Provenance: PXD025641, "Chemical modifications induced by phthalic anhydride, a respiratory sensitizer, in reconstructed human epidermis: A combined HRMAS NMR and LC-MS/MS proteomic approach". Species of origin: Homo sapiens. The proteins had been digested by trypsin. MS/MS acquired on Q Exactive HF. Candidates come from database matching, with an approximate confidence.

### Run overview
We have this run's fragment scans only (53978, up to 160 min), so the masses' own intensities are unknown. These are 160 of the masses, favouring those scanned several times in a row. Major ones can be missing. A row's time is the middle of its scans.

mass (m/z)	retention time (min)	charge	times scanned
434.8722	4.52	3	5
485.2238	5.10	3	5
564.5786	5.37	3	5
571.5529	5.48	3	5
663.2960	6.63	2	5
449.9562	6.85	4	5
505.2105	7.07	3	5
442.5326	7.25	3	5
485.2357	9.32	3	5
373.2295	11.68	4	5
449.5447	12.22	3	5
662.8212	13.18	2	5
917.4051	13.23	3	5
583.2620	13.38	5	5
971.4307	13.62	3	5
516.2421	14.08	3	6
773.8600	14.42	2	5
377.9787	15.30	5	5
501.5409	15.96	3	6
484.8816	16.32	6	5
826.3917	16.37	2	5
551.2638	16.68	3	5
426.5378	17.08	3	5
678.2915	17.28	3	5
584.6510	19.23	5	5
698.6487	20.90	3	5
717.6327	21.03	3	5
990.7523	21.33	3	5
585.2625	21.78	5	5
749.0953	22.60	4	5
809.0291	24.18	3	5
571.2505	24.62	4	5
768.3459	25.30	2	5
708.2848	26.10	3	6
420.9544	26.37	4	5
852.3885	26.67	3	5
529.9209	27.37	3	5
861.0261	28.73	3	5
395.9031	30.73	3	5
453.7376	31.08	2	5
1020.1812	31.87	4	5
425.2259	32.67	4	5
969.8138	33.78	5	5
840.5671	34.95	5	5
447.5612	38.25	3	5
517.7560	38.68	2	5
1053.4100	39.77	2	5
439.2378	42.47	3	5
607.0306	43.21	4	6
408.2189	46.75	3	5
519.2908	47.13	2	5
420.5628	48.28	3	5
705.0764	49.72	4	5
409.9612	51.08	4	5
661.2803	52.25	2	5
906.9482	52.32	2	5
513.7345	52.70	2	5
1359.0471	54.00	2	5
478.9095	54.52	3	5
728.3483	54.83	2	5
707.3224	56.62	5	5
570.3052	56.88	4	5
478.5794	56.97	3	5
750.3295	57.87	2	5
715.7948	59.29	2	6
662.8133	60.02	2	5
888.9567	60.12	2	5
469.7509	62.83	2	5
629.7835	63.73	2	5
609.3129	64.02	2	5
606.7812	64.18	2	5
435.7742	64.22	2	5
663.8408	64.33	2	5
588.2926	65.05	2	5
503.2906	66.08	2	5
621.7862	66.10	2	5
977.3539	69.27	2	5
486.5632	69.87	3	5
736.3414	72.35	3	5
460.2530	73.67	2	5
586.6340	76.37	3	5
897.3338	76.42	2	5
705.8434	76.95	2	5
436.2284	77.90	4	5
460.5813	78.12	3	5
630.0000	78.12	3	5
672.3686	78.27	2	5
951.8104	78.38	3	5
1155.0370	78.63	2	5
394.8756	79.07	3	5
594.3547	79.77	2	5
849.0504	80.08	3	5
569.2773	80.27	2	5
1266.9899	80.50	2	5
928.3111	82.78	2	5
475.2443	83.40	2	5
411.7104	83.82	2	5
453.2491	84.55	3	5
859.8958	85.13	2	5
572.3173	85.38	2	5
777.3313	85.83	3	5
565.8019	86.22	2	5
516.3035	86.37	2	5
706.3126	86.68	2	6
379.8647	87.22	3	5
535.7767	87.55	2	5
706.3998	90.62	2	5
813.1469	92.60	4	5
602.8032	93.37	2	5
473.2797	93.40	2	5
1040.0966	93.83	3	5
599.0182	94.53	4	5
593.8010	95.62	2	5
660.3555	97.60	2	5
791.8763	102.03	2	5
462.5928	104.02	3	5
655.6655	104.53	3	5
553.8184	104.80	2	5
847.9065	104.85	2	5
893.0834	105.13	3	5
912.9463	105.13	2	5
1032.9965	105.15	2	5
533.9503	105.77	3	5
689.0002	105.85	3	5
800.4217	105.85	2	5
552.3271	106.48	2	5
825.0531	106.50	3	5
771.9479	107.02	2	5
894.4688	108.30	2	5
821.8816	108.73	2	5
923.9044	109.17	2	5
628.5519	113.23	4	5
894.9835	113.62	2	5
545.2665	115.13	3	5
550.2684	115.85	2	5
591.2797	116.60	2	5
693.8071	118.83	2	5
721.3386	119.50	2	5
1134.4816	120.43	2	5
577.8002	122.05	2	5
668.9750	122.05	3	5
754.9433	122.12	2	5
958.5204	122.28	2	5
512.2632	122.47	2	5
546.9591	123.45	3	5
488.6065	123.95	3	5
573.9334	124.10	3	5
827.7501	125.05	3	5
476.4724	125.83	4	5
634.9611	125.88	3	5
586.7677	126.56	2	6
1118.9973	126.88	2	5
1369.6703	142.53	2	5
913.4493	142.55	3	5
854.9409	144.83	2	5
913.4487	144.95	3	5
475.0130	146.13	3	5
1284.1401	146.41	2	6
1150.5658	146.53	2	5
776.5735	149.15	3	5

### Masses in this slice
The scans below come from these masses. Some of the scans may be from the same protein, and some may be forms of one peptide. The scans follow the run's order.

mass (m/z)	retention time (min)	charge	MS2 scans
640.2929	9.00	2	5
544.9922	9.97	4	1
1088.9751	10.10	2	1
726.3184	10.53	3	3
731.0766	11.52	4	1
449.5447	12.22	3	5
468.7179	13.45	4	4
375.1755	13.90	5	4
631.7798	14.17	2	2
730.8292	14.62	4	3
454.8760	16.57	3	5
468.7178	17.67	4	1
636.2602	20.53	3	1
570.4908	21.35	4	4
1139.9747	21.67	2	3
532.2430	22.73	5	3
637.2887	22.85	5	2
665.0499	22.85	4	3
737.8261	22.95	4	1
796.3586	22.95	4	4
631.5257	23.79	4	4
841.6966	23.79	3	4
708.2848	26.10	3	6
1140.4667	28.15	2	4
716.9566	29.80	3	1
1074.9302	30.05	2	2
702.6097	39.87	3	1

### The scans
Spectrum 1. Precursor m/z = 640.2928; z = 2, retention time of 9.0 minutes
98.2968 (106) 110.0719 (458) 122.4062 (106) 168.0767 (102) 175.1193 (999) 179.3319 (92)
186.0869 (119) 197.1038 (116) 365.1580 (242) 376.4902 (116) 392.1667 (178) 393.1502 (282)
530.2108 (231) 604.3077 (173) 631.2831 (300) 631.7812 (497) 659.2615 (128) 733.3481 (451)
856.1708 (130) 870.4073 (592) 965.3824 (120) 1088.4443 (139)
Assignment: QGSHHEQSVDR
Probability correct: 99%
Alternative assignments: nothing close
From: Filaggrin (FLG, P20930)
Labelled peaks: 110.0719 is imm H | 168.0767 is b2-H2O | 175.1193 is y1 | 186.0869 is b2 | 392.1667 is b4-H2O | 393.1502 is b4-NH3 | 530.2108 is b5-NH3 | 604.3077 is y5 | 631.2831 is parent-H2O(2+) | 631.7812 is parent-NH3(2+) | 733.3481 is y6 | 870.4073 is y7 | 1088.4443 is b10-NH3

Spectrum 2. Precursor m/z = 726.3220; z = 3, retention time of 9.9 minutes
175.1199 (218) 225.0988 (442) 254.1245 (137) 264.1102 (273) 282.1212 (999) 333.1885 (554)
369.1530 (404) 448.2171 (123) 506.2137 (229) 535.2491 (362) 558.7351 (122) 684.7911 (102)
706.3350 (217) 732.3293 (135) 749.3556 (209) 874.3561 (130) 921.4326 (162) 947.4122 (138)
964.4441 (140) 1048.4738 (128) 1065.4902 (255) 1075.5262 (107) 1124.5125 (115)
Assignment: SGHSGSHHSHTTSQGR(+0.98)SDASR
Probability correct: 90%
Alternative assignments: nothing close
From: Filaggrin (FLG, P20930)
Labelled peaks: 175.1199 is y1 | 225.0988 is int. HS | 254.1245 is a3 | 264.1102 is b3-H2O | 282.1212 is b3 | 333.1885 is y3 | 369.1530 is b4 | 448.2171 is y4 | 506.2137 is b10(2+) | 535.2491 is y5 | 732.3293 is y7-NH3 | 749.3556 is y7 | 874.3561 is b9 | 947.4122 is y9-NH3 | 964.4441 is y9 | 1048.4738 is y10-NH3 | 1065.4902 is y10

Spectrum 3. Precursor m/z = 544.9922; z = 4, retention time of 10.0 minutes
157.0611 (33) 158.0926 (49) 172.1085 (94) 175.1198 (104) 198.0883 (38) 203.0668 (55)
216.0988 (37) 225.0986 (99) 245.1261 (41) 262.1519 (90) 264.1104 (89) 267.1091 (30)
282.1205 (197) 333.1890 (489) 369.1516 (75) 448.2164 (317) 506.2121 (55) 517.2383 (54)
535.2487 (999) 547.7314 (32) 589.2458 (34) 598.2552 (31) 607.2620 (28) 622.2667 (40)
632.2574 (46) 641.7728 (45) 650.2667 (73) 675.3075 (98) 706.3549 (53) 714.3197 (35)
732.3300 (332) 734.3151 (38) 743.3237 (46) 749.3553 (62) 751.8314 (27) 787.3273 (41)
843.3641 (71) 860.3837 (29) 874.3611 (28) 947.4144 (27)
Same neutral mass as scan 2, at another charge and at about the same time. Recurring here: scan 2's b4, b9, b10(2+), y1, y3, y4, y5 and y7.
Assignment: SGHSGSHHSHTTSQGR(+0.98)SDASR
Probability correct: 90%
Alternative assignments: nothing close
From: Filaggrin (FLG, P20930)
Labelled peaks: 158.0926 is y1-NH3 | 175.1198 is y1 | 203.0668 is int. SD | 216.0988 is y4-NH3(2+) | 225.0986 is int. HS | 245.1261 is y2-NH3 | 262.1519 is y2 | 264.1104 is b3-H2O | 282.1205 is b3 | 333.1890 is y3 | 369.1516 is b4 | 448.2164 is y4 | 506.2121 is b10(2+) | 517.2383 is y5-H2O | 535.2487 is y5 | 547.7314 is b11-H2O(2+) | 598.2552 is b12-H2O(2+) | 607.2620 is b12(2+) | 622.2667 is a7 | 632.2574 is b7-H2O | 641.7728 is b13-H2O(2+) | 650.2667 is b7 | 675.3075 is y6-NH3 | 732.3300 is y7-NH3 | 734.3151 is b15-H2O(2+) | 743.3237 is b15(2+) | 749.3553 is y7 | 787.3273 is b8 | 860.3837 is y8-NH3 | 874.3611 is b9 | 947.4144 is y9-NH3

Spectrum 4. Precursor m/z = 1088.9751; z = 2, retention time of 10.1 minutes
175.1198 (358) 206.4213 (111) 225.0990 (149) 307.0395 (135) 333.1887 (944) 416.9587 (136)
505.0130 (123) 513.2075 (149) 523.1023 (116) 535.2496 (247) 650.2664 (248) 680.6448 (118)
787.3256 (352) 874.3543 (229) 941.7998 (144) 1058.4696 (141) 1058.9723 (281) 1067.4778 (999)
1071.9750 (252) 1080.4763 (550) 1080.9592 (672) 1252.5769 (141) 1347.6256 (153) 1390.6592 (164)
Same neutral mass as scan 3, at another charge and at about the same time. A modification may sit on another residue here, which would move the fragments between the two sites. Shared peaks include that scan's b7, b8, b9, y1, y3 and y5.
Assignment: SGHSGSHHSHTTSQ(+0.98)GRSDASR
Probability correct: 70%
Alternative assignments: SGHSGSHHSHTTSQGRSDASR at M+1 15%
Deamidation and a 13C precursor both add about 1 Da.
From: Filaggrin (FLG, P20930)
Labelled peaks for the leading candidate: 175.1198 is y1 | 225.0990 is int. HS | 333.1887 is y3 | 513.2075 is b6 | 535.2496 is y5 | 650.2664 is b7 | 787.3256 is b8 | 874.3543 is b9 | 1080.4763 is parent-NH3(2+)

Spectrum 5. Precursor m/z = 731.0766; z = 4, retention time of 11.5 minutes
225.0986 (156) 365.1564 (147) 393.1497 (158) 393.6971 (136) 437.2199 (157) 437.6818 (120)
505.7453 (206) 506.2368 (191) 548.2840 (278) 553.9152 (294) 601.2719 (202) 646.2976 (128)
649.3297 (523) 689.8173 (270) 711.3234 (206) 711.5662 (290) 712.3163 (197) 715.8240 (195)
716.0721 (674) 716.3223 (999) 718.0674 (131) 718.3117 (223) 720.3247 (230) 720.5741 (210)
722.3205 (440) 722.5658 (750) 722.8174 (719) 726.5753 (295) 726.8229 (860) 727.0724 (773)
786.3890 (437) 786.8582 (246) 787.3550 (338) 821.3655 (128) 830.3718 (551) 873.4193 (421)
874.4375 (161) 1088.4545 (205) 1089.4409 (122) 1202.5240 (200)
Assignment: QGSHHEQSVDR(+0.98)SGHSGSHHSHTTSQGR
Probability correct: 30%
Alternative assignments: QGSHHEQSVDRSGHSGSHHSHTTSQGR at M+1 10%
Deamidation and a 13C precursor both add about 1 Da.
From: Filaggrin (FLG, P20930), if the peptide is right
Labelled peaks for the leading candidate: 225.0986 is int. SH | 393.1497 is b4-NH3 | 393.6971 is y7(2+) | 437.2199 is y8(2+) | 437.6818 is b8-NH3(2+) | 505.7453 is y9(2+) | 548.2840 is y5 | 553.9152 is y16(3+) | 646.2976 is y12(2+) | 649.3297 is y6 | 689.8173 is y13(2+) | 726.5753 is parent-H2O(4+) | 726.8229 is parent-NH3(4+) | 727.0724 is parent-NH3(4+)+i | 786.3890 is y7 | 786.8582 is y15(2+) | 787.3550 is y15(2+)+i | 821.3655 is y16-H2O(2+) | 830.3718 is y16(2+) | 873.4193 is y8 | 1088.4545 is b10-NH3

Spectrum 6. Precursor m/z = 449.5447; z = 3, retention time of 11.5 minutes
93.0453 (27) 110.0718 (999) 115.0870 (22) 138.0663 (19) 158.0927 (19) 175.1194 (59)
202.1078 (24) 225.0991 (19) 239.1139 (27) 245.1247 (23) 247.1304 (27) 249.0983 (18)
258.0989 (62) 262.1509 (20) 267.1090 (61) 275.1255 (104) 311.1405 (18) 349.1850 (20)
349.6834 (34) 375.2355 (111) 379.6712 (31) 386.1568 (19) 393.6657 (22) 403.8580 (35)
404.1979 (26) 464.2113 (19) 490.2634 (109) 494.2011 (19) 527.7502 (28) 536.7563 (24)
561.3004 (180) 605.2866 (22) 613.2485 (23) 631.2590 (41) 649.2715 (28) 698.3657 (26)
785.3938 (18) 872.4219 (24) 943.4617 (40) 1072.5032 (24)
Assignment: HHEASSHADISR
Probability correct: 99%
Alternative assignments: nothing close
From: Filaggrin (FLG, P20930)
Labelled peaks: 110.0718 is imm H | 138.0663 is b2(2+) | 158.0927 is y1-NH3 | 175.1194 is y1 | 225.0991 is int. SH | 239.1139 is int. HE-CO | 245.1247 is y2-NH3 | 247.1304 is a2 | 249.0983 is int. HE-H2O | 262.1509 is y2 | 267.1090 is int. HE | 275.1255 is b2 | 349.6834 is y6(2+) | 375.2355 is y3 | 386.1568 is b3-H2O | 393.6657 is b7(2+) | 403.8580 is y11(3+) | 490.2634 is y4 | 527.7502 is y10-H2O(2+) | 536.7563 is y10(2+) | 561.3004 is y5 | 605.2866 is y11(2+) | 631.2590 is b6-H2O | 649.2715 is b6 | 698.3657 is y6 | 785.3938 is y7 | 872.4219 is y8 | 943.4617 is y9 | 1072.5032 is y10

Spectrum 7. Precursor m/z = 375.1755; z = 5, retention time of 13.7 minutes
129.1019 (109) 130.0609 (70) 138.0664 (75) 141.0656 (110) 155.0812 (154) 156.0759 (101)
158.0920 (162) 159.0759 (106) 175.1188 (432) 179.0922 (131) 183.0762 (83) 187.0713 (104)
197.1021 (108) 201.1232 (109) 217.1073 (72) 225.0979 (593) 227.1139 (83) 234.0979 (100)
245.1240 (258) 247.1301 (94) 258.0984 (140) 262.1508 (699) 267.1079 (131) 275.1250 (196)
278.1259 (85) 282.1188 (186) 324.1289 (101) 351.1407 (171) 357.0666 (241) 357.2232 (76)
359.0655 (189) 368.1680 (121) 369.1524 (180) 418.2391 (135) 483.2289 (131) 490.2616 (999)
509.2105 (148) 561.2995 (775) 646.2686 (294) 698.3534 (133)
Assignment: HSGSRHHEASSHADISR at M+1
Probability correct: 90%
Alternative assignments: nothing close
From: Filaggrin (FLG, P20930)
Labelled peaks: 141.0656 is int. AS-H2O | 158.0920 is y1-NH3 | 159.0759 is int. AS | 175.1188 is y1 | 187.0713 is int. AD | 197.1021 is a2 | 201.1232 is int. IS | 225.0979 is b2 | 245.1240 is y2-NH3 | 247.1301 is int. HH-CO | 262.1508 is y2 | 267.1079 is int. HE | 275.1250 is int. HH | 282.1188 is b3 | 324.1289 is int. HAD | 351.1407 is b4-H2O | 357.2232 is y3-H2O | 369.1524 is b4 | 490.2616 is y4 | 561.2995 is y5 | 698.3534 is y6

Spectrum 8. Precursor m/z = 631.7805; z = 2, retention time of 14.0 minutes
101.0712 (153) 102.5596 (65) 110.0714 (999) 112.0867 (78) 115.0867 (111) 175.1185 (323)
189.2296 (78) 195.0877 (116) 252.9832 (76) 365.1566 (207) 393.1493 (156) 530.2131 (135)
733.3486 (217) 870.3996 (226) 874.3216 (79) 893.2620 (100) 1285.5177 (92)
Relative to scan 1, the neutral mass is about 17.02 Da lighter. Shared peaks include scan 1's y1, y6 and y7.
Assignment: (-17.03)-QGSHHEQSVDR
Probability correct: 90%
Alternative assignments: nothing close
From: Filaggrin (FLG, P20930)
Labelled peaks: 101.0712 is imm Q | 110.0714 is imm H | 112.0867 is imm R-NH3 | 175.1185 is y1 | 365.1566 is a4 | 393.1493 is b4 | 530.2131 is b5 | 733.3486 is y6 | 870.3996 is y7

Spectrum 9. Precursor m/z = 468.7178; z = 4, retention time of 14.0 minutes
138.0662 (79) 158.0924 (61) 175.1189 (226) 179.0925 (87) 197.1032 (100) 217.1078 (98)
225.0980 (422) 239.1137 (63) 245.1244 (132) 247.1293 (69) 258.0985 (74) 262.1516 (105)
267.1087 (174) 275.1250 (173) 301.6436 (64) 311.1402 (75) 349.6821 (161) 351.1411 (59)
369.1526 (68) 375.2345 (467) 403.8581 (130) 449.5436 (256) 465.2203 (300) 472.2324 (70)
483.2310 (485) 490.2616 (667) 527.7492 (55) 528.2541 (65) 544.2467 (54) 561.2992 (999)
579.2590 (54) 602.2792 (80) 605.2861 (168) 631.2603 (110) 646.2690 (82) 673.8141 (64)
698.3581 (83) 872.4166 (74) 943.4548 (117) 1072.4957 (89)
Relative to scan 6, this peptide measures about 525.23 Da heavier. Shared peaks include that scan's y5, y6, y6(2+), y8, y9, y10, y11(2+) and y11(3+).
Assignment: HSGSR(+0.98)HHEASSHADISR
Probability correct: 90%
Alternative assignments: nothing close
From: Filaggrin (FLG, P20930)
Labelled peaks: 158.0924 is y1-NH3 | 175.1189 is y1 | 197.1032 is a2 | 225.0980 is b2 | 239.1137 is int. HE-CO | 245.1244 is y2-NH3 | 247.1293 is int. HH-CO | 262.1516 is y2 | 267.1087 is int. HE | 275.1250 is int. HH | 349.6821 is y6(2+) | 351.1411 is b4-H2O | 369.1526 is b4 | 375.2345 is y3 | 403.8581 is y11(3+) | 449.5436 is y12(3+) | 472.2324 is y9(2+) | 490.2616 is y4 | 527.7492 is y10-H2O(2+) | 528.2541 is y10-H2O(2+)+i | 561.2992 is y5 | 605.2861 is y11(2+) | 646.2690 is b6-NH3 | 673.8141 is y12(2+) | 698.3581 is y6 | 872.4166 is y8 | 943.4548 is y9 | 1072.4957 is y10

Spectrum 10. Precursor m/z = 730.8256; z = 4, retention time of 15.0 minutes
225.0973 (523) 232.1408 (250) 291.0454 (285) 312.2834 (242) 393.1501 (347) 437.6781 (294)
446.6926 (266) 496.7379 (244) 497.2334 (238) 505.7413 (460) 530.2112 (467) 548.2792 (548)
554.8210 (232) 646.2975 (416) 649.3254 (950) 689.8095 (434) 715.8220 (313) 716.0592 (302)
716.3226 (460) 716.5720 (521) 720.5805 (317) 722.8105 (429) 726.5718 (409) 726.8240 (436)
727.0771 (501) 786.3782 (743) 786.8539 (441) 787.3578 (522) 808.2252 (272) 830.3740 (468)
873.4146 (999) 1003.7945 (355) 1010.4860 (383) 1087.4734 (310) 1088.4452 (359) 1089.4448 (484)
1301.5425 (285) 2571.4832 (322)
Assignment: QGSHHEQSVDRSGHSGSHHSHTTSQGR
Probability correct: 90%
Alternative assignments: nothing close
From: Filaggrin (FLG, P20930)
Labelled peaks: 225.0973 is int. SH | 232.1408 is y2 | 393.1501 is b4-NH3 | 437.6781 is b8-NH3(2+) | 496.7379 is y9-H2O(2+) | 497.2334 is y9-NH3(2+) | 505.7413 is y9(2+) | 530.2112 is b5-NH3 | 548.2792 is y5 | 646.2975 is y12(2+) | 649.3254 is y6 | 689.8095 is y13(2+) | 726.5718 is parent-NH3(4+) | 726.8240 is parent-NH3(4+)+i | 727.0771 is parent-NH3(4+)+2i | 786.3782 is y7 | 786.8539 is y15(2+) | 787.3578 is y15(2+)+i | 830.3740 is y16(2+) | 873.4146 is y8 | 1010.4860 is y9 | 1088.4452 is b10-NH3 | 1089.4448 is b10-NH3+i

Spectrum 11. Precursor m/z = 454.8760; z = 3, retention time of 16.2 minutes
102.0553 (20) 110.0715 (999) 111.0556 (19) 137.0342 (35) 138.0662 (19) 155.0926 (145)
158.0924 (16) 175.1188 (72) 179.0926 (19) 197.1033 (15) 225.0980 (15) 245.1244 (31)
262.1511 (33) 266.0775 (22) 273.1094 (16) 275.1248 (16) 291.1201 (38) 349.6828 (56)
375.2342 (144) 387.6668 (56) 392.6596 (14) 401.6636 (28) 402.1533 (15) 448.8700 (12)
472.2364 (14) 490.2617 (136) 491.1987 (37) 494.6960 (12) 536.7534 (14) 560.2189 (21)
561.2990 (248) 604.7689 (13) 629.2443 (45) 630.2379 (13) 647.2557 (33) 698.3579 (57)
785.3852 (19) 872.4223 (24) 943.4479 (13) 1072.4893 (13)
Relative to scan 6, this peptide measures about 15.99 Da heavier. The peaks in common include that scan's y3, y4, y5, y6, y6(2+), y7, y8 and y10(2+). Moved by the same mass, divided by the ion's charge: scan 6's b2 to 291.1201, b7(2+) to 401.6636.
Assignment: HH(+15.99)EASSHADISR
Probability correct: 50%
Alternative assignments: H(+15.99)HEASSHADISR 25%
Localization is not certain.
From: Filaggrin (FLG, P20930), if the peptide is right
Labelled peaks for the leading candidate: 102.0553 is imm E | 110.0715 is imm H | 158.0924 is y1-NH3 | 175.1188 is y1 | 197.1033 is int. SH-CO | 225.0980 is int. SH | 245.1244 is y2-NH3 | 262.1511 is y2 | 273.1094 is b2-H2O | 291.1201 is b2 | 349.6828 is y6(2+) | 375.2342 is y3 | 392.6596 is b7-H2O(2+) | 401.6636 is b7(2+) | 402.1533 is b3-H2O | 448.8700 is parent-H2O(3+) | 472.2364 is y9(2+) | 490.2617 is y4 | 491.1987 is b4 | 494.6960 is b9(2+) | 536.7534 is y10(2+) | 560.2189 is b5-H2O | 561.2990 is y5 | 604.7689 is y11-NH3(2+) | 647.2557 is b6-H2O | 698.3579 is y6 | 785.3852 is y7 | 872.4223 is y8

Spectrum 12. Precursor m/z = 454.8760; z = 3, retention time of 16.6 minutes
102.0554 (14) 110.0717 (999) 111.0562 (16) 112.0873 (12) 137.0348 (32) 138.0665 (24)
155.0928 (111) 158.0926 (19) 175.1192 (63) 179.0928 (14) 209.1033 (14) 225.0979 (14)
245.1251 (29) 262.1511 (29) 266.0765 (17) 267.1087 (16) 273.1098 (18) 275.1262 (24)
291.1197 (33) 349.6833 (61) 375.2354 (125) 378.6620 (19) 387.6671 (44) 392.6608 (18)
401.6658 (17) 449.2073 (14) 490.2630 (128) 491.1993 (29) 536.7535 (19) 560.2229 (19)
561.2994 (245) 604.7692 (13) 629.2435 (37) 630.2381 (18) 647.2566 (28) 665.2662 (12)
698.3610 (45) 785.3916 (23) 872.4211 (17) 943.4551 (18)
Compared with scan 6, the neutral mass is about 15.99 Da heavier. Shared peaks include that scan's y4, y5, y6, y6(2+), y7, y8, y9 and y10(2+). Shifted by that mass, divided by the ion's charge: scan 6's b2 to 291.1197, b6 to 665.2662, b7(2+) to 401.6658.
Assignment: HH(+15.99)EASSHADISR
Probability correct: 50%
Alternative assignments: H(+15.99)HEASSHADISR 25%
Localization is not certain.
From: Filaggrin (FLG, P20930), if the peptide is right
Labelled peaks for the leading candidate: 102.0554 is imm E | 110.0717 is imm H | 112.0873 is imm R-NH3 | 158.0926 is y1-NH3 | 175.1192 is y1 | 209.1033 is int. HA | 225.0979 is int. SH | 245.1251 is y2-NH3 | 262.1511 is y2 | 273.1098 is b2-H2O | 291.1197 is b2 | 349.6833 is y6(2+) | 375.2354 is y3 | 392.6608 is b7-H2O(2+) | 401.6658 is b7(2+) | 490.2630 is y4 | 491.1993 is b4 | 536.7535 is y10(2+) | 560.2229 is b5-H2O | 561.2994 is y5 | 604.7692 is y11-NH3(2+) | 647.2566 is b6-H2O | 665.2662 is b6 | 698.3610 is y6 | 785.3916 is y7 | 872.4211 is y8 | 943.4551 is y9

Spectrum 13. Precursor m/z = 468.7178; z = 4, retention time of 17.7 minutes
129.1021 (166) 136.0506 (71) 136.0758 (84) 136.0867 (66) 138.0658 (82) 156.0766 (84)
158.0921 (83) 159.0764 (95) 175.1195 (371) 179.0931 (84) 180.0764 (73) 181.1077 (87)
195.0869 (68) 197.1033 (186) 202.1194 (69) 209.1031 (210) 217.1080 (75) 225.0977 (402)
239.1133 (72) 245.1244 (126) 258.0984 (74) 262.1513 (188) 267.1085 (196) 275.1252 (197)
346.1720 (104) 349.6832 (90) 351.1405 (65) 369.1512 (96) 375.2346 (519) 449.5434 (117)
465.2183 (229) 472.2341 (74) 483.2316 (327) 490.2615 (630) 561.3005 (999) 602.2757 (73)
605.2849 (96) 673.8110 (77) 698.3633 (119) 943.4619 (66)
Assignment: HSGSRHHEASSHADISR at M+1
Probability correct: 90%
Alternative assignments: nothing close
From: Filaggrin (FLG, P20930)
Labelled peaks: 158.0921 is y1-NH3 | 159.0764 is int. AS | 175.1195 is y1 | 181.1077 is int. HA-CO | 197.1033 is a2 | 209.1031 is int. HA | 225.0977 is b2 | 239.1133 is int. HE-CO | 245.1244 is y2-NH3 | 262.1513 is y2 | 267.1085 is int. HE | 275.1252 is int. HH | 349.6832 is y6(2+) | 351.1405 is b4-H2O | 369.1512 is b4 | 375.2346 is y3 | 449.5434 is y12(3+) | 472.2341 is y9(2+) | 490.2615 is y4 | 561.3005 is y5 | 605.2849 is y11(2+) | 673.8110 is y12(2+) | 698.3633 is y6 | 943.4619 is y9

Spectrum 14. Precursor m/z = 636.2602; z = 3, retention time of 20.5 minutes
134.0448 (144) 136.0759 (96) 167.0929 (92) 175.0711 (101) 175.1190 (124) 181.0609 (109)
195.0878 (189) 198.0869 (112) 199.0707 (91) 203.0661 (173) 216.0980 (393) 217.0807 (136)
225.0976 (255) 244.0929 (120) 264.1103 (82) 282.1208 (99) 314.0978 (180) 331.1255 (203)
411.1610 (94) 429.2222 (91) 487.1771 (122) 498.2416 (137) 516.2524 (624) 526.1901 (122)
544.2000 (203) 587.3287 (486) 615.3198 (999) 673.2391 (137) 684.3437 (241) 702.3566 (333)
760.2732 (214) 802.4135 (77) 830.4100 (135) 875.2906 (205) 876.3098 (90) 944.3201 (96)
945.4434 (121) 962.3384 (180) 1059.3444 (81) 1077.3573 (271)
Assignment: RQGSSVSQDSDSEGHSED
Probability correct: 99%
Alternative assignments: nothing close
From: Filaggrin (FLG, P20930)
Labelled peaks: 134.0448 is y1 | 167.0929 is int. GH-CO | 175.0711 is int. SS | 195.0878 is int. GH | 198.0869 is int. SQ-H2O | 199.0707 is int. SE-H2O | 203.0661 is int. DS | 216.0980 is int. SQ | 217.0807 is int. SE | 225.0976 is int. HS | 244.0929 is y4(2+) | 264.1103 is int. GHS-H2O | 282.1208 is int. GHS | 331.1255 is int. SQD | 411.1610 is int. SEGH | 429.2222 is b4 | 487.1771 is y4 | 498.2416 is b5-H2O | 516.2524 is b5 | 526.1901 is y5-H2O | 544.2000 is y5 | 587.3287 is a6 | 615.3198 is b6 | 673.2391 is y6 | 684.3437 is b7-H2O | 702.3566 is b7 | 760.2732 is y7 | 802.4135 is a8 | 830.4100 is b8 | 875.2906 is y8 | 944.3201 is y9-H2O | 945.4434 is b9 | 962.3384 is y9 | 1059.3444 is y10-H2O | 1077.3573 is y10

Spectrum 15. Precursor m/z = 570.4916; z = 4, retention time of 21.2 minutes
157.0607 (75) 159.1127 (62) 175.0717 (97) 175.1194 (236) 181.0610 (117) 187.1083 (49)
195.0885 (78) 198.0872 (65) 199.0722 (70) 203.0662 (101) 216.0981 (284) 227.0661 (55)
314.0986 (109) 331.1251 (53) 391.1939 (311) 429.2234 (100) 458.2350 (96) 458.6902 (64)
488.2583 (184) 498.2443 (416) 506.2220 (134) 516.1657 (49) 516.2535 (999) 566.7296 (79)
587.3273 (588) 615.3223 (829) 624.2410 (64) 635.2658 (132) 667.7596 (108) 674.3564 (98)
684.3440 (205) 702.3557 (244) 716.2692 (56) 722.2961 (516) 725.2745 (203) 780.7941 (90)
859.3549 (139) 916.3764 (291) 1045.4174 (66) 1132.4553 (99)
Relative to scan 14, the neutral mass is about 372.18 Da heavier. Recurring here: scan 14's b4, b5, b6 and b7. Shifted by that mass: that scan's y1 to 506.2220 (y4 here), y4 to 859.3549 (y7 here), y5 to 916.3764 (y8 here), y6 to 1045.4174 (y9 here), y7 to 1132.4553 (y10 here).
Assignment: RQGSSVSQDSDSEGHSEDSER
Probability correct: 99%
Alternative assignments: nothing close
From: Filaggrin (FLG, P20930)
Labelled peaks: 157.0607 is int. SS-H2O | 159.1127 is int. SV-CO | 175.0717 is int. SS | 175.1194 is y1 | 187.1083 is int. SV | 195.0885 is int. GH | 198.0872 is int. SQ-H2O | 203.0662 is int. DS | 216.0981 is int. SQ | 331.1251 is int. SQD | 391.1939 is y3 | 429.2234 is b4 | 458.6902 is y8(2+) | 488.2583 is a5 | 498.2443 is b5-H2O | 506.2220 is y4 | 516.2535 is b5 | 566.7296 is y10(2+) | 587.3273 is a6 | 615.3223 is b6 | 624.2410 is y11(2+) | 635.2658 is y5 | 667.7596 is y12(2+) | 674.3564 is a7 | 684.3440 is b7-H2O | 702.3557 is b7 | 716.2692 is y13-H2O(2+) | 722.2961 is y6 | 725.2745 is y13(2+) | 780.7941 is y14-NH3(2+) | 859.3549 is y7 | 916.3764 is y8 | 1045.4174 is y9 | 1132.4553 is y10

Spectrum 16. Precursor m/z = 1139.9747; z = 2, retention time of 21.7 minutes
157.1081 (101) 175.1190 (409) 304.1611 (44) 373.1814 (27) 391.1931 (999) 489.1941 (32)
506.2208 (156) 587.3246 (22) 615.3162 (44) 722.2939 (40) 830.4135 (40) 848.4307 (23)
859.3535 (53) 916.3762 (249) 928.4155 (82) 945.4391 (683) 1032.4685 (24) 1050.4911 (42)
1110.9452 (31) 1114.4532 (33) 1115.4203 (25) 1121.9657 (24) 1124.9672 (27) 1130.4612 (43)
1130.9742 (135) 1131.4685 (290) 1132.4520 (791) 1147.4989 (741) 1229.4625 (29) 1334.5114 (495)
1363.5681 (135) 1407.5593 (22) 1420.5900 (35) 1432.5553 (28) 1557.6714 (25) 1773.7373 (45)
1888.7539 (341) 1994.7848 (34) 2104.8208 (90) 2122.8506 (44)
The same neutral mass as scan 15, at another charge. The peaks in common include scan 15's b6, y1, y3, y4, y6, y7, y8 and y10.
Assignment: RQGSSVSQDSDSEGHSEDSER
Probability correct: 99%
Alternative assignments: nothing close
From: Filaggrin (FLG, P20930)
Labelled peaks: 157.1081 is y1-H2O | 175.1190 is y1 | 304.1611 is y2 | 373.1814 is y3-H2O | 391.1931 is y3 | 489.1941 is y4-NH3 | 506.2208 is y4 | 587.3246 is a6 | 615.3162 is b6 | 722.2939 is y6 | 830.4135 is b8 | 859.3535 is y7 | 916.3762 is y8 | 928.4155 is b9-NH3 | 945.4391 is b9 | 1032.4685 is b10 | 1115.4203 is y10-NH3 | 1130.4612 is b11-NH3 | 1130.9742 is parent-H2O(2+) | 1131.4685 is parent-NH3(2+) | 1132.4520 is y10 | 1147.4989 is b11 | 1229.4625 is y11-H2O | 1334.5114 is y12 | 1363.5681 is b13 | 1420.5900 is b14 | 1773.7373 is b17 | 1888.7539 is b18 | 1994.7848 is y19 | 2104.8208 is b20 | 2122.8506 is y20

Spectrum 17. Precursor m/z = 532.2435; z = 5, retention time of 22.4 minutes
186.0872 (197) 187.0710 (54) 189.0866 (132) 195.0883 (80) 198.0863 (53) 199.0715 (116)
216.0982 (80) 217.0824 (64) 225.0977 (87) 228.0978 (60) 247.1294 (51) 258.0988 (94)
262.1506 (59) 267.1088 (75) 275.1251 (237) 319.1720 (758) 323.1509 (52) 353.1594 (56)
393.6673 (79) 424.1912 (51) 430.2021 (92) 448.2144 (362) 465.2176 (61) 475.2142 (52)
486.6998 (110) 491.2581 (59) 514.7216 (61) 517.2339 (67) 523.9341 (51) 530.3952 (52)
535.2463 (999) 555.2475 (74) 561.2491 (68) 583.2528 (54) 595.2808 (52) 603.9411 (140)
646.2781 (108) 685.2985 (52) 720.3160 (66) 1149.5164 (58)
Assignment: HHEASSHADISRHSQAGQGQSEGSR at M+1
Probability correct: 65%
Alternative assignments: HHEASSHADISRHSQ(+0.98)AGQGQSEGSR 15%; HHEASSHADISRHSQAGQ(+0.98)GQSEGSR 10%
Deamidation and a 13C precursor both add about 1 Da.
From: Filaggrin (FLG, P20930)
Labelled peaks for the leading candidate: 186.0872 is int. GQ | 187.0710 is int. AD | 189.0866 is int. SE-CO | 199.0715 is int. SE-H2O | 216.0982 is y4-NH3(2+) | 217.0824 is int. SE | 225.0977 is int. SH | 247.1294 is a2 | 262.1506 is y2 | 267.1088 is int. HE | 275.1251 is b2 | 319.1720 is y3 | 323.1509 is y6-H2O(2+) | 353.1594 is int. HSQ | 393.6673 is b7(2+) | 424.1912 is int. HSQA | 430.2021 is y4-H2O | 448.2144 is y4 | 486.6998 is b9(2+) | 517.2339 is y5-H2O | 535.2463 is y5 | 646.2781 is y6-NH3

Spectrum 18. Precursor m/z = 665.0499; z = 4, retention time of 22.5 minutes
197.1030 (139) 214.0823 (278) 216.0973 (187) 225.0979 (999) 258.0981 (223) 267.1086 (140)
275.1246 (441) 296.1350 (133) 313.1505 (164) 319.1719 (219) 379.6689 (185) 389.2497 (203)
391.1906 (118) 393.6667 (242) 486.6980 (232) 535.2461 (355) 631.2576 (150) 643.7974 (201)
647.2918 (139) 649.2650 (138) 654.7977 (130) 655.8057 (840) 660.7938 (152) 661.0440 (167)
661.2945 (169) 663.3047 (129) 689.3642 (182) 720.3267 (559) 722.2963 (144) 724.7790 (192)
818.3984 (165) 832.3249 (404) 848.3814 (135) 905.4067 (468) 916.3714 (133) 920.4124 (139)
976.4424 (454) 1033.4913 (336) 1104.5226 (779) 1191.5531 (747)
Compared with scan 6, the neutral mass is about 1310.56 Da heavier. Recurring here: that scan's b2, b6 and b7(2+).
Assignment: HHEASSHADISR(+0.98)HSQAGQGQSEGSR
Probability correct: 65%
Alternative assignments: HHEASSHADISRHSQAGQGQSEGSR at M+1 15%; HHEASSHADISRHSQ(+0.98)AGQGQSEGSR 5%
From: Filaggrin (FLG, P20930)
Labelled peaks for the leading candidate: 197.1030 is int. SH-CO | 216.0973 is y4-NH3(2+) | 225.0979 is int. SH | 267.1086 is int. HE | 275.1246 is b2 | 296.1350 is int. SHA | 319.1719 is y3 | 393.6667 is b7(2+) | 486.6980 is b9(2+) | 535.2461 is y5 | 631.2576 is b6-H2O | 649.2650 is b6 | 660.7938 is parent-NH3(4+) | 661.0440 is parent-NH3(4+)+i | 661.2945 is parent-NH3(4+)+2i | 663.3047 is y6 | 720.3267 is y7 | 848.3814 is y8 | 905.4067 is y9 | 976.4424 is y10

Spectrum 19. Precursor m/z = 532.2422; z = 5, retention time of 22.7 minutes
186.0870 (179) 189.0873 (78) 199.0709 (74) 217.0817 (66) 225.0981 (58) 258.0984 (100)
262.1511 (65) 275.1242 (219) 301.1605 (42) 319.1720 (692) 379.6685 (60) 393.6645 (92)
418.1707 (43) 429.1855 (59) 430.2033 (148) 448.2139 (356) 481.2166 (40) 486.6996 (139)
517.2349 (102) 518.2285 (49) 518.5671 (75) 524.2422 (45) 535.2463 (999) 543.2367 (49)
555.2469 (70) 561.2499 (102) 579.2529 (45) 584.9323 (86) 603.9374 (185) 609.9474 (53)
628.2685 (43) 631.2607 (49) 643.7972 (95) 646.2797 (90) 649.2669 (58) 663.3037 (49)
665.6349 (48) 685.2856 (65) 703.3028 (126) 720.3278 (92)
Assignment: HHEASSHADISRHSQAGQGQSEGSR at M+1
Probability correct: 35%
Alternative assignments: HHEASSHADISR(+0.98)HSQAGQGQSEGSR 25%; HHEASSHADISRHSQ(+0.98)AGQGQSEGSR 15%; HHEASSHADISRHSQAGQ(+0.98)GQSEGSR 10%
From: Filaggrin (FLG, P20930)
Labelled peaks for the leading candidate: 186.0870 is int. GQ | 189.0873 is int. SE-CO | 199.0709 is int. SE-H2O | 217.0817 is int. SE | 225.0981 is int. SH | 262.1511 is y2 | 275.1242 is b2 | 301.1605 is y3-H2O | 319.1720 is y3 | 393.6645 is b7(2+) | 429.1855 is b8(2+) | 430.2033 is y4-H2O | 448.2139 is y4 | 486.6996 is b9(2+) | 517.2349 is y5-H2O | 535.2463 is y5 | 543.2367 is b10(2+) | 631.2607 is b6-H2O | 646.2797 is y6-NH3 | 649.2669 is b6 | 663.3037 is y6 | 703.3028 is y7-NH3 | 720.3278 is y7

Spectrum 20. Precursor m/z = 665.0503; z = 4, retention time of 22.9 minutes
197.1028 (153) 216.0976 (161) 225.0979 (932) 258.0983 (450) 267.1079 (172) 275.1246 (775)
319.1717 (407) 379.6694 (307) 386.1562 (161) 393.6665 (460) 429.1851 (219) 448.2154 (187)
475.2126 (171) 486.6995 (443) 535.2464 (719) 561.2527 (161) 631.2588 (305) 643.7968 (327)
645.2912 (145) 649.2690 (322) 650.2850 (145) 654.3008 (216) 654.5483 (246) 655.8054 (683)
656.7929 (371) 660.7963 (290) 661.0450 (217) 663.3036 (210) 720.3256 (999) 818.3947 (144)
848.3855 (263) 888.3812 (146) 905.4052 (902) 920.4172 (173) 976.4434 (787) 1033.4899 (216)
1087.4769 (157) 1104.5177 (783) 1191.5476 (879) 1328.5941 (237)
Compared with scan 6, this peptide measures about 1310.56 Da heavier. The peaks in common include scan 6's b2, b6 and b7(2+).
Assignment: HHEASSHADISR(+0.98)HSQAGQGQSEGSR
Probability correct: 90%
Alternative assignments: nothing close
From: Filaggrin (FLG, P20930)
Labelled peaks: 197.1028 is int. SH-CO | 216.0976 is y4-NH3(2+) | 225.0979 is int. SH | 267.1079 is int. HE | 275.1246 is b2 | 319.1717 is y3 | 386.1562 is b3-H2O | 393.6665 is b7(2+) | 429.1851 is b8(2+) | 448.2154 is y4 | 486.6995 is b9(2+) | 535.2464 is y5 | 561.2527 is b15(3+) | 631.2588 is b6-H2O | 645.2912 is y6-H2O | 649.2690 is b6 | 656.7929 is b12-NH3(2+) | 660.7963 is parent-NH3(4+) | 661.0450 is parent-NH3(4+)+i | 663.3036 is y6 | 720.3256 is y7 | 848.3855 is y8 | 888.3812 is y9-NH3 | 905.4052 is y9 | 976.4434 is y10 | 1087.4769 is y11-NH3 | 1328.5941 is y13

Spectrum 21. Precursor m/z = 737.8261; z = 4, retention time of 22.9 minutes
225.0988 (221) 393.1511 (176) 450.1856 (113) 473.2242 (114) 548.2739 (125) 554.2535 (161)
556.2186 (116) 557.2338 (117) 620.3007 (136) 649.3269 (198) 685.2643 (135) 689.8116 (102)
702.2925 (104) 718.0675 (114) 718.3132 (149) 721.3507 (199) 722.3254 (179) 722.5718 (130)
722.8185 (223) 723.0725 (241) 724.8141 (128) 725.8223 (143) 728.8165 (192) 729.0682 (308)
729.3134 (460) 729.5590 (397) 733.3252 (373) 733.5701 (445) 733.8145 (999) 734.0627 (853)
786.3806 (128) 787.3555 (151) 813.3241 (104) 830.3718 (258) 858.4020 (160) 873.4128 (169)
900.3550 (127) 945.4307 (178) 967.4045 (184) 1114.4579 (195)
Assignment: not identified

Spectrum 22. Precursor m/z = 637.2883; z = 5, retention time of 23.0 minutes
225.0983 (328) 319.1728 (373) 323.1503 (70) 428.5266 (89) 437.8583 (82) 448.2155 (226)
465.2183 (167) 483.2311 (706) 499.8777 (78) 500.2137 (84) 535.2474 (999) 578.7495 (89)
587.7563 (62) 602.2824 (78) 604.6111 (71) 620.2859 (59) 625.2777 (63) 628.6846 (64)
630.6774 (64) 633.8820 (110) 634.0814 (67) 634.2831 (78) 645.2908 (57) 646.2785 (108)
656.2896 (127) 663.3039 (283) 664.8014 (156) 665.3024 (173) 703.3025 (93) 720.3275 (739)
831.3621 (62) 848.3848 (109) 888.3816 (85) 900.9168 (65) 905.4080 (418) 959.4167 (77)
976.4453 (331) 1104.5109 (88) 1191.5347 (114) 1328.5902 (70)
Assignment: HSGSRHHEASSHADISRHSQAGQGQSEGSR at M+2
Probability correct: 85%
Alternative assignments: nothing close
From: Filaggrin (FLG, P20930)
Labelled peaks: 225.0983 is b2 | 319.1728 is y3 | 323.1503 is b6-NH3(2+) | 448.2155 is y4 | 535.2474 is y5 | 578.7495 is b11-NH3(2+) | 587.7563 is y12-NH3(2+) | 645.2908 is b6-NH3 | 646.2785 is y6-NH3 | 656.2896 is y13-NH3(2+) | 663.3039 is y6 | 664.8014 is y13(2+) | 665.3024 is y13(2+)+i | 703.3025 is y7-NH3 | 720.3275 is y7 | 831.3621 is y8-NH3 | 848.3848 is y8 | 888.3816 is y9-NH3 | 905.4080 is y9 | 959.4167 is y10-NH3 | 976.4453 is y10 | 1104.5109 is y11 | 1191.5347 is y12 | 1328.5902 is y13

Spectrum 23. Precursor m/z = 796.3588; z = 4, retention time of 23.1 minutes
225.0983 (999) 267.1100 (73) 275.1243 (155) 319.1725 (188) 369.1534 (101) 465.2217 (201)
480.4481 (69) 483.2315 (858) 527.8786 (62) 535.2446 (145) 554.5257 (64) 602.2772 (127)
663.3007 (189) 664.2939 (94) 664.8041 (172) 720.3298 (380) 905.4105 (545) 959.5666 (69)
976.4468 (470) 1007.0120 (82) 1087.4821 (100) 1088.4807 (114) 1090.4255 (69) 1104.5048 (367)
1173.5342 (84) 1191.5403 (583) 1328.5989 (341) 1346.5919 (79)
Assignment: HSGSRHHEASSHADISRHSQAGQGQSEGSR at M+2
Probability correct: 85%
Alternative assignments: nothing close
From: Filaggrin (FLG, P20930)
Labelled peaks: 225.0983 is b2 | 267.1100 is int. HE | 275.1243 is int. HH | 319.1725 is y3 | 369.1534 is b4 | 535.2446 is y5 | 663.3007 is y6 | 664.8041 is y13(2+) | 720.3298 is y7 | 905.4105 is y9 | 976.4468 is y10 | 1087.4821 is y11-NH3 | 1088.4807 is y11-NH3+i | 1104.5048 is y11 | 1191.5403 is y12 | 1328.5989 is y13

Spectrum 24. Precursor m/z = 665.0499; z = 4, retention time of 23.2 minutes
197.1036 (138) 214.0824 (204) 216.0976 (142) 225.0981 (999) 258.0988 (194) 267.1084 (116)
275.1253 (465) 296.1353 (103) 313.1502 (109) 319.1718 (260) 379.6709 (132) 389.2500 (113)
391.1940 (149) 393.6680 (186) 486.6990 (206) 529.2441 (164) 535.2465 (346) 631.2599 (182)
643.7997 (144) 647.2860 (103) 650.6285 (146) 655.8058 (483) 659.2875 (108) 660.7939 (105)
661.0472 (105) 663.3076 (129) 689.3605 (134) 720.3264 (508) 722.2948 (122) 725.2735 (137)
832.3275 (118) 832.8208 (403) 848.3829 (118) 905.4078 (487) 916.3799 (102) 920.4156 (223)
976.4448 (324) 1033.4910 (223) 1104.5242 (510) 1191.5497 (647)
Same precursor as scan 20 and at about the same time. A modification may sit on another residue here, which would move the fragments between the two sites. Shared peaks include that scan's b9(2+), y3, y5, y6, y7, y8, y9 and y10.
Assignment: HHEASSHADISRHSQ(+0.98)AGQGQSEGSR
Probability correct: 55%
Alternative assignments: HHEASSHADISRHSQAGQGQSEGSR at M+1 35%
Deamidation and a 13C precursor both add about 1 Da.
From: Filaggrin (FLG, P20930)
Labelled peaks for the leading candidate: 197.1036 is int. SH-CO | 216.0976 is y4-NH3(2+) | 225.0981 is int. SH | 267.1084 is int. HE | 275.1253 is b2 | 296.1353 is int. SHA | 319.1718 is y3 | 393.6680 is b7(2+) | 486.6990 is b9(2+) | 535.2465 is y5 | 631.2599 is b6-H2O | 655.8058 is b12-H2O(2+) | 660.7939 is parent-NH3(4+) | 661.0472 is parent-NH3(4+)+i | 663.3076 is y6 | 720.3264 is y7 | 848.3829 is y8 | 905.4078 is y9 | 976.4448 is y10

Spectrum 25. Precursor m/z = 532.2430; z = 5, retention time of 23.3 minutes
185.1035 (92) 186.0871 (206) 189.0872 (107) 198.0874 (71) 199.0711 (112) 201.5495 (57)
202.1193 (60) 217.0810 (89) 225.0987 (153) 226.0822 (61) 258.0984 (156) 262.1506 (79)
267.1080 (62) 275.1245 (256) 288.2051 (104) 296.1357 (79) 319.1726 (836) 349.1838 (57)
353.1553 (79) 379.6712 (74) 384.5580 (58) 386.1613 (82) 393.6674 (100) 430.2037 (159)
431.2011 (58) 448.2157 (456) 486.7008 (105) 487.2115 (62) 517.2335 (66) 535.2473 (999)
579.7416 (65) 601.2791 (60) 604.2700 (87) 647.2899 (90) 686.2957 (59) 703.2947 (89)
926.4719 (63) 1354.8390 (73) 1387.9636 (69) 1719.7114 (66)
Assignment: HHEASSHADISRHSQAGQGQSEGSR at M+1
Probability correct: 40%
Alternative assignments: HHEASSHADISRHSQ(+0.98)AGQGQSEGSR 20%; HHEASSHADISRHSQAGQGQ(+0.98)SEGSR 15%; HHEASSHADISRHSQAGQ(+0.98)GQSEGSR 10%
Deamidation and a 13C precursor both add about 1 Da.
From: Filaggrin (FLG, P20930)
Labelled peaks for the leading candidate: 186.0871 is int. GQ | 189.0872 is int. SE-CO | 199.0711 is int. SE-H2O | 217.0810 is int. SE | 225.0987 is int. SH | 262.1506 is y2 | 267.1080 is int. HE | 275.1245 is b2 | 296.1357 is int. SHA | 319.1726 is y3 | 353.1553 is int. HSQ | 386.1613 is b3-H2O | 393.6674 is b7(2+) | 430.2037 is y4-H2O | 448.2157 is y4 | 486.7008 is b9(2+) | 517.2335 is y5-H2O | 535.2473 is y5 | 703.2947 is y7-NH3

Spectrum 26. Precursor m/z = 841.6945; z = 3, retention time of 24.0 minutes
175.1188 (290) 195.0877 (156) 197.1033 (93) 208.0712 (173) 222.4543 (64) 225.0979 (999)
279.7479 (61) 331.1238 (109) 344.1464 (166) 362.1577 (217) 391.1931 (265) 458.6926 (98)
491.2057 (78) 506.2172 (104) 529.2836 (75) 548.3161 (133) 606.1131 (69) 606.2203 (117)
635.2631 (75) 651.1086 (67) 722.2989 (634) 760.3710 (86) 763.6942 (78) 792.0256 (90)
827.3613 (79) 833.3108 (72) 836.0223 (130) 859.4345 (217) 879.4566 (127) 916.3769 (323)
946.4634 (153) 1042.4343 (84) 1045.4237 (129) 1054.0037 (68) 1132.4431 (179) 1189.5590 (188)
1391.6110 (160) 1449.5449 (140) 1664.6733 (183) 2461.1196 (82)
Relative to scan 15, this peptide measures about 244.12 Da heavier. The peaks in common include that scan's y3, y4, y5, y6, y8, y8(2+), y9 and y10. Shifted by that mass: that scan's b5 to 760.3710 (b7 here), b6 to 859.4345 (b8 here), b7 to 946.4634 (b9 here).
Assignment: SRR(+0.98)QGSSVSQDSDSEGHSEDSER
Probability correct: 60%
Alternative assignments: SR(+0.98)RQGSSVSQDSDSEGHSEDSER 40%
Localization is not certain.
From: Filaggrin (FLG, P20930)
Labelled peaks for the leading candidate: 175.1188 is y1 | 195.0877 is int. GH | 197.1033 is int. HS-CO | 225.0979 is int. HS | 331.1238 is int. SQD | 391.1931 is y3 | 458.6926 is y8(2+) | 506.2172 is y4 | 529.2836 is b4 | 635.2631 is y5 | 722.2989 is y6 | 760.3710 is b7 | 836.0223 is parent-NH3(3+) | 859.4345 is b8 | 916.3769 is y8 | 946.4634 is b9 | 1045.4237 is y9 | 1132.4431 is y10 | 1189.5590 is b11 | 1391.6110 is b13 | 1449.5449 is y13

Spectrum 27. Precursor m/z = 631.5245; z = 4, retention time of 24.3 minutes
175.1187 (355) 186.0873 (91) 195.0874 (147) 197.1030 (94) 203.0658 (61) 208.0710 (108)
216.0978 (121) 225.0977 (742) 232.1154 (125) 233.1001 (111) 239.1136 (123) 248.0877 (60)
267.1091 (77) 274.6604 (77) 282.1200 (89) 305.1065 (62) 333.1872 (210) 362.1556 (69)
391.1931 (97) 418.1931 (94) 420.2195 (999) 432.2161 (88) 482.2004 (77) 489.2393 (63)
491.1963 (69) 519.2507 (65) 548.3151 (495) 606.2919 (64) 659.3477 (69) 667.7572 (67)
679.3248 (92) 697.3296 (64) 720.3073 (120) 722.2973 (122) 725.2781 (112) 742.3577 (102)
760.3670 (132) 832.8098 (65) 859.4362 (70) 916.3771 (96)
Assignment: SRRQGSSVSQDSDSEGHSEDSER at M+1
Probability correct: 75%
Alternative assignments: SRRQ(+0.98)GSSVSQDSDSEGHSEDSER 10%
Deamidation and a 13C precursor both add about 1 Da.
From: Filaggrin (FLG, P20930)
Labelled peaks for the leading candidate: 175.1187 is y1 | 391.1931 is y3 | 667.7572 is y12(2+) | 722.2973 is y6 | 725.2781 is y13(2+) | 742.3577 is b7-NH3 | 832.8098 is y15(2+) | 916.3771 is y8

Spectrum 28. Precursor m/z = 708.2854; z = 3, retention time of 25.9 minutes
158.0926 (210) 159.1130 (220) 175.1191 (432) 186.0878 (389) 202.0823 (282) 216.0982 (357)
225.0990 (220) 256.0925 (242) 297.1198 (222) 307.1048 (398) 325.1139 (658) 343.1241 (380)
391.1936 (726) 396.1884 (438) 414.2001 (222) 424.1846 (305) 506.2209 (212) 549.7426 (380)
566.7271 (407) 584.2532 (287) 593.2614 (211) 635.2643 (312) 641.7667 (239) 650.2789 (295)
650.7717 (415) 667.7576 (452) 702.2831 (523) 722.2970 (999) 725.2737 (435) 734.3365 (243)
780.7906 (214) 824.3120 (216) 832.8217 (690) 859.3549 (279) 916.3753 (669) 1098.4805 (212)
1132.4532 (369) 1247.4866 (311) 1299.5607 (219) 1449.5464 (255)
Relative to scan 16, this peptide measures about 156.10 Da lighter. Recurring here: that scan's y1, y3, y4, y6, y7, y8 and y10.
Assignment: QGSSVSQDSDSEGHSEDSER
Probability correct: 99%
Alternative assignments: nothing close
From: Filaggrin (FLG, P20930)
Labelled peaks: 158.0926 is a2 | 175.1191 is y1 | 186.0878 is b2 | 216.0982 is int. SQ | 225.0990 is int. HS | 256.0925 is b3-NH3 | 343.1241 is b4-NH3 | 391.1936 is y3 | 506.2209 is y4 | 566.7271 is y10(2+) | 635.2643 is y5 | 667.7576 is y12(2+) | 702.2831 is parent-H2O(3+) | 722.2970 is y6 | 725.2737 is y13(2+) | 780.7906 is y14-NH3(2+) | 824.3120 is y15-NH3(2+) | 832.8217 is y15(2+) | 859.3549 is y7 | 916.3753 is y8 | 1132.4532 is y10 | 1247.4866 is y11 | 1449.5464 is y13

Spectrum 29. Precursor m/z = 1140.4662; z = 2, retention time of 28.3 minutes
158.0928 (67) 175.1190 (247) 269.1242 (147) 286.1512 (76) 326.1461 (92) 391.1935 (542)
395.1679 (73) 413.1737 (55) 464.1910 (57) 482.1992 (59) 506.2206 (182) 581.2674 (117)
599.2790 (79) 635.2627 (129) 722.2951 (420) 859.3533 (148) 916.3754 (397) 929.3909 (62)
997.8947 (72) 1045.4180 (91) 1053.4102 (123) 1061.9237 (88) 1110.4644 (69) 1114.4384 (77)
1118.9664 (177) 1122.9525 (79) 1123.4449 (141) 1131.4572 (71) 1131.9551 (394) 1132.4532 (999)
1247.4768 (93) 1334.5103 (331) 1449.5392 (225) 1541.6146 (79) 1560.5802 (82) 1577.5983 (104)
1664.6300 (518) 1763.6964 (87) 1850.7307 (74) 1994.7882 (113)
Against scan 15, this peptide measures about 0.98 Da heavier. Shared peaks include that scan's y3, y4, y5, y6, y7, y8, y9 and y10.
Assignment: R(+0.98)QGSSVSQDSDSEGHSEDSER
Probability correct: 90%
Alternative assignments: nothing close
From: Filaggrin (FLG, P20930)
Labelled peaks: 158.0928 is y1-NH3 | 175.1190 is y1 | 269.1242 is b2-NH3 | 286.1512 is b2 | 326.1461 is b3-NH3 | 391.1935 is y3 | 413.1737 is b4-NH3 | 506.2206 is y4 | 599.2790 is b6-NH3 | 635.2627 is y5 | 722.2951 is y6 | 859.3533 is y7 | 916.3754 is y8 | 929.3909 is b9-NH3 | 997.8947 is y19(2+) | 1045.4180 is y9 | 1053.4102 is b20(2+) | 1061.9237 is y20(2+) | 1114.4384 is y10-H2O | 1131.4572 is parent-H2O(2+) | 1131.9551 is parent-NH3(2+) | 1132.4532 is y10 | 1247.4768 is y11 | 1334.5103 is y12 | 1449.5392 is y13 | 1541.6146 is b15-NH3 | 1560.5802 is y14-NH3 | 1577.5983 is y14 | 1664.6300 is y15 | 1763.6964 is y16 | 1850.7307 is y17 | 1994.7882 is y19

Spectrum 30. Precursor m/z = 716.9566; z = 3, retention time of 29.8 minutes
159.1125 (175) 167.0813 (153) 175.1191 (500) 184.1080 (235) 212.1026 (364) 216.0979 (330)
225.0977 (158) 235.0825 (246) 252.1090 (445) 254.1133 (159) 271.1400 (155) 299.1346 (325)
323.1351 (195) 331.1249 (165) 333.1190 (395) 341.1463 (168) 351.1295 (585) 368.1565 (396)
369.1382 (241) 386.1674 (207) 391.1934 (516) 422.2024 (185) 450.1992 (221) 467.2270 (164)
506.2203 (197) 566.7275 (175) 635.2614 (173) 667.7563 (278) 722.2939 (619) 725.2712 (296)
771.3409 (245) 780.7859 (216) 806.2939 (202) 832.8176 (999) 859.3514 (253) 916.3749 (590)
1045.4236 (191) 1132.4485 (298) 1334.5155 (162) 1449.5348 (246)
Relative to scan 28, the neutral mass is about 26.01 Da heavier. Shared peaks include that scan's y7, y8, y10, y10(2+), y12(2+), y13, y13(2+) and y15(2+). Moved by the same mass: that scan's b2 to 212.1026.
Assignment: (+26.02)-QGSSVSQDSDSEGHSEDSER
Probability correct: 90%
Alternative assignments: nothing close
From: Filaggrin (FLG, P20930)
Labelled peaks: 175.1191 is y1 | 184.1080 is a2 | 212.1026 is b2 | 216.0979 is int. SQ | 225.0977 is int. HS | 271.1400 is a3 | 299.1346 is b3 | 331.1249 is int. SQD | 368.1565 is b4-H2O | 369.1382 is b4-NH3 | 386.1674 is b4 | 391.1934 is y3 | 467.2270 is b5-H2O | 506.2203 is y4 | 566.7275 is y10(2+) | 635.2614 is y5 | 667.7563 is y12(2+) | 722.2939 is y6 | 725.2712 is y13(2+) | 780.7859 is y14-NH3(2+) | 832.8176 is y15(2+) | 859.3514 is y7 | 916.3749 is y8 | 1045.4236 is y9 | 1132.4485 is y10 | 1334.5155 is y12 | 1449.5348 is y13

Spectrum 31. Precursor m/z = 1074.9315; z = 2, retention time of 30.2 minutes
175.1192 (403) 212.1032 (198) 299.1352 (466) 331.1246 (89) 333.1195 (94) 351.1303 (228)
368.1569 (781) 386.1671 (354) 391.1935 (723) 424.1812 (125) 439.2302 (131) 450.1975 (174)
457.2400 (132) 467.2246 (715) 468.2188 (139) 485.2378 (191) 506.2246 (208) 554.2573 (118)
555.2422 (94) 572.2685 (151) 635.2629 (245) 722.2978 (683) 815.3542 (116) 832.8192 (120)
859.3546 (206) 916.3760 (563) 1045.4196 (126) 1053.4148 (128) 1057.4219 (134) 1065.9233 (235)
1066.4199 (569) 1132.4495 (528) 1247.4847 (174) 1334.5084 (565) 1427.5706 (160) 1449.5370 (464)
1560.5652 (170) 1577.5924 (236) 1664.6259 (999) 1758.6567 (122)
Same neutral mass as scan 30, at another charge and at about the same time. Shared peaks include that scan's y6, y7, y8, y9, y10, y12, y13 and y15(2+).
Assignment: (+26.02)-QGSSVSQDSDSEGHSEDSER
Probability correct: 90%
Alternative assignments: nothing close
From: Filaggrin (FLG, P20930)
Labelled peaks: 175.1192 is y1 | 212.1032 is b2 | 299.1352 is b3 | 331.1246 is int. SQD | 368.1569 is b4-H2O | 386.1671 is b4 | 391.1935 is y3 | 457.2400 is a5 | 467.2246 is b5-H2O | 485.2378 is b5 | 506.2246 is y4 | 554.2573 is b6-H2O | 555.2422 is b6-NH3 | 572.2685 is b6 | 635.2629 is y5 | 722.2978 is y6 | 815.3542 is b8 | 832.8192 is y15(2+) | 859.3546 is y7 | 916.3760 is y8 | 1045.4196 is y9 | 1065.9233 is parent-H2O(2+) | 1066.4199 is parent-NH3(2+) | 1132.4495 is y10 | 1247.4847 is y11 | 1334.5084 is y12 | 1427.5706 is b14 | 1449.5370 is y13 | 1560.5652 is y14-NH3 | 1577.5924 is y14 | 1664.6259 is y15 | 1758.6567 is b17

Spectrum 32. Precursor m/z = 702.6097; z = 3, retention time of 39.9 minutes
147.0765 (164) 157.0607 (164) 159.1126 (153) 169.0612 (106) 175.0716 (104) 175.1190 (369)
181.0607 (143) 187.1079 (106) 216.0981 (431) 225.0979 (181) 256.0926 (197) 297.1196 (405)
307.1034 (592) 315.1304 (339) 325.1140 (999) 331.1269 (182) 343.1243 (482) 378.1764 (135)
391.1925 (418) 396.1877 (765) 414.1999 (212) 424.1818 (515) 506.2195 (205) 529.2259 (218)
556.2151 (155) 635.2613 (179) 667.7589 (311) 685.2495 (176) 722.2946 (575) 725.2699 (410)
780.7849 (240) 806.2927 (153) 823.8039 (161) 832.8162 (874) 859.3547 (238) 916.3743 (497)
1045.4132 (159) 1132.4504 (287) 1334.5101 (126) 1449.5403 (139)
Compared with scan 28, the neutral mass is about 17.03 Da lighter. Shared peaks include scan 28's y5, y6, y8, y10, y12(2+), y13, y13(2+) and y15(2+). Moved by the same mass: scan 28's b2 to 169.0612.
Assignment: (-17.03)-QGSSVSQDSDSEGHSEDSER
Probability correct: 99%
Alternative assignments: nothing close
From: Filaggrin (FLG, P20930)
Labelled peaks: 147.0765 is int. SS-CO | 157.0607 is int. SS-H2O | 159.1126 is int. SV-CO | 169.0612 is b2 | 175.0716 is int. SS | 175.1190 is y1 | 187.1079 is int. SV | 216.0981 is int. SQ | 225.0979 is int. HS | 256.0926 is b3 | 315.1304 is a4 | 325.1140 is b4-H2O | 331.1269 is int. SQD | 343.1243 is b4 | 391.1925 is y3 | 424.1818 is b5-H2O | 506.2195 is y4 | 529.2259 is b6 | 635.2613 is y5 | 667.7589 is y12(2+) | 722.2946 is y6 | 725.2699 is y13(2+) | 780.7849 is y14-NH3(2+) | 823.8039 is y15-H2O(2+) | 832.8162 is y15(2+) | 916.3743 is y8 | 1045.4132 is y9 | 1132.4504 is y10 | 1334.5101 is y12 | 1449.5403 is y13

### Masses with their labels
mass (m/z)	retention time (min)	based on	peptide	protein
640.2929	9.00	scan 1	QGSHHEQSVDR	FLG
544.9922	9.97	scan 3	SGHSGSHHSHTTSQGR(+0.98)SDASR	FLG
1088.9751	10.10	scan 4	SGHSGSHHSHTTSQ(+0.98)GRSDASR (uncertain)	FLG
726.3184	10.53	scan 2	SGHSGSHHSHTTSQGR(+0.98)SDASR	FLG
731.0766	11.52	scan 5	QGSHHEQSVDR(+0.98)SGHSGSHHSHTTSQGR (only a guess)	FLG, if the peptide is right
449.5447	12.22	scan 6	HHEASSHADISR	FLG
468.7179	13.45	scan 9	HSGSR(+0.98)HHEASSHADISR	FLG
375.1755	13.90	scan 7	HSGSRHHEASSHADISR at M+1	FLG
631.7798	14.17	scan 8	(-17.03)-QGSHHEQSVDR	FLG
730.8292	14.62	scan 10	QGSHHEQSVDRSGHSGSHHSHTTSQGR	FLG
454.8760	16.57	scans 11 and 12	HH(+15.99)EASSHADISR (uncertain)	FLG, if the peptide is right
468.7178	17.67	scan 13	HSGSRHHEASSHADISR at M+1	FLG
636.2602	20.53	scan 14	RQGSSVSQDSDSEGHSED	FLG
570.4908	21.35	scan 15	RQGSSVSQDSDSEGHSEDSER	FLG
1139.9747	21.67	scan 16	RQGSSVSQDSDSEGHSEDSER	FLG
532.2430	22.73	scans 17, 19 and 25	HHEASSHADISRHSQAGQGQSEGSR at M+1 (uncertain)	FLG
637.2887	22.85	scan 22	HSGSRHHEASSHADISRHSQAGQGQSEGSR at M+2	FLG
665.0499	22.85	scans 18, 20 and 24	HHEASSHADISR(+0.98)HSQAGQGQSEGSR	FLG
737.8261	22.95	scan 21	unknown	-
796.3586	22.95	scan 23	HSGSRHHEASSHADISRHSQAGQGQSEGSR at M+2	FLG
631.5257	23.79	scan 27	SRRQGSSVSQDSDSEGHSEDSER at M+1 (uncertain)	FLG
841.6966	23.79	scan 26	SRR(+0.98)QGSSVSQDSDSEGHSEDSER (site uncertain)	FLG
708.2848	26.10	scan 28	QGSSVSQDSDSEGHSEDSER	FLG
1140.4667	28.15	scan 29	R(+0.98)QGSSVSQDSDSEGHSEDSER	FLG
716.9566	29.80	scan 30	(+26.02)-QGSSVSQDSDSEGHSEDSER	FLG
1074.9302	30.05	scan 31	(+26.02)-QGSSVSQDSDSEGHSEDSER	FLG
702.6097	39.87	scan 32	(-17.03)-QGSSVSQDSDSEGHSEDSER	FLG

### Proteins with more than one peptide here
- Scans 1, 2, 3, 4, 6, 7, 8, 9, 10, 13, 14, 15, 16, 17, 18, 19, 20, 22, 23, 24, 25, 26, 27, 28, 29, 30, 31 and 32: 11 peptides of Filaggrin (FLG, P20930). These scans cover residues 853-884, 908-937 and 939-961 of its 4061 residues. Scans 5, 11 and 12 may belong here too.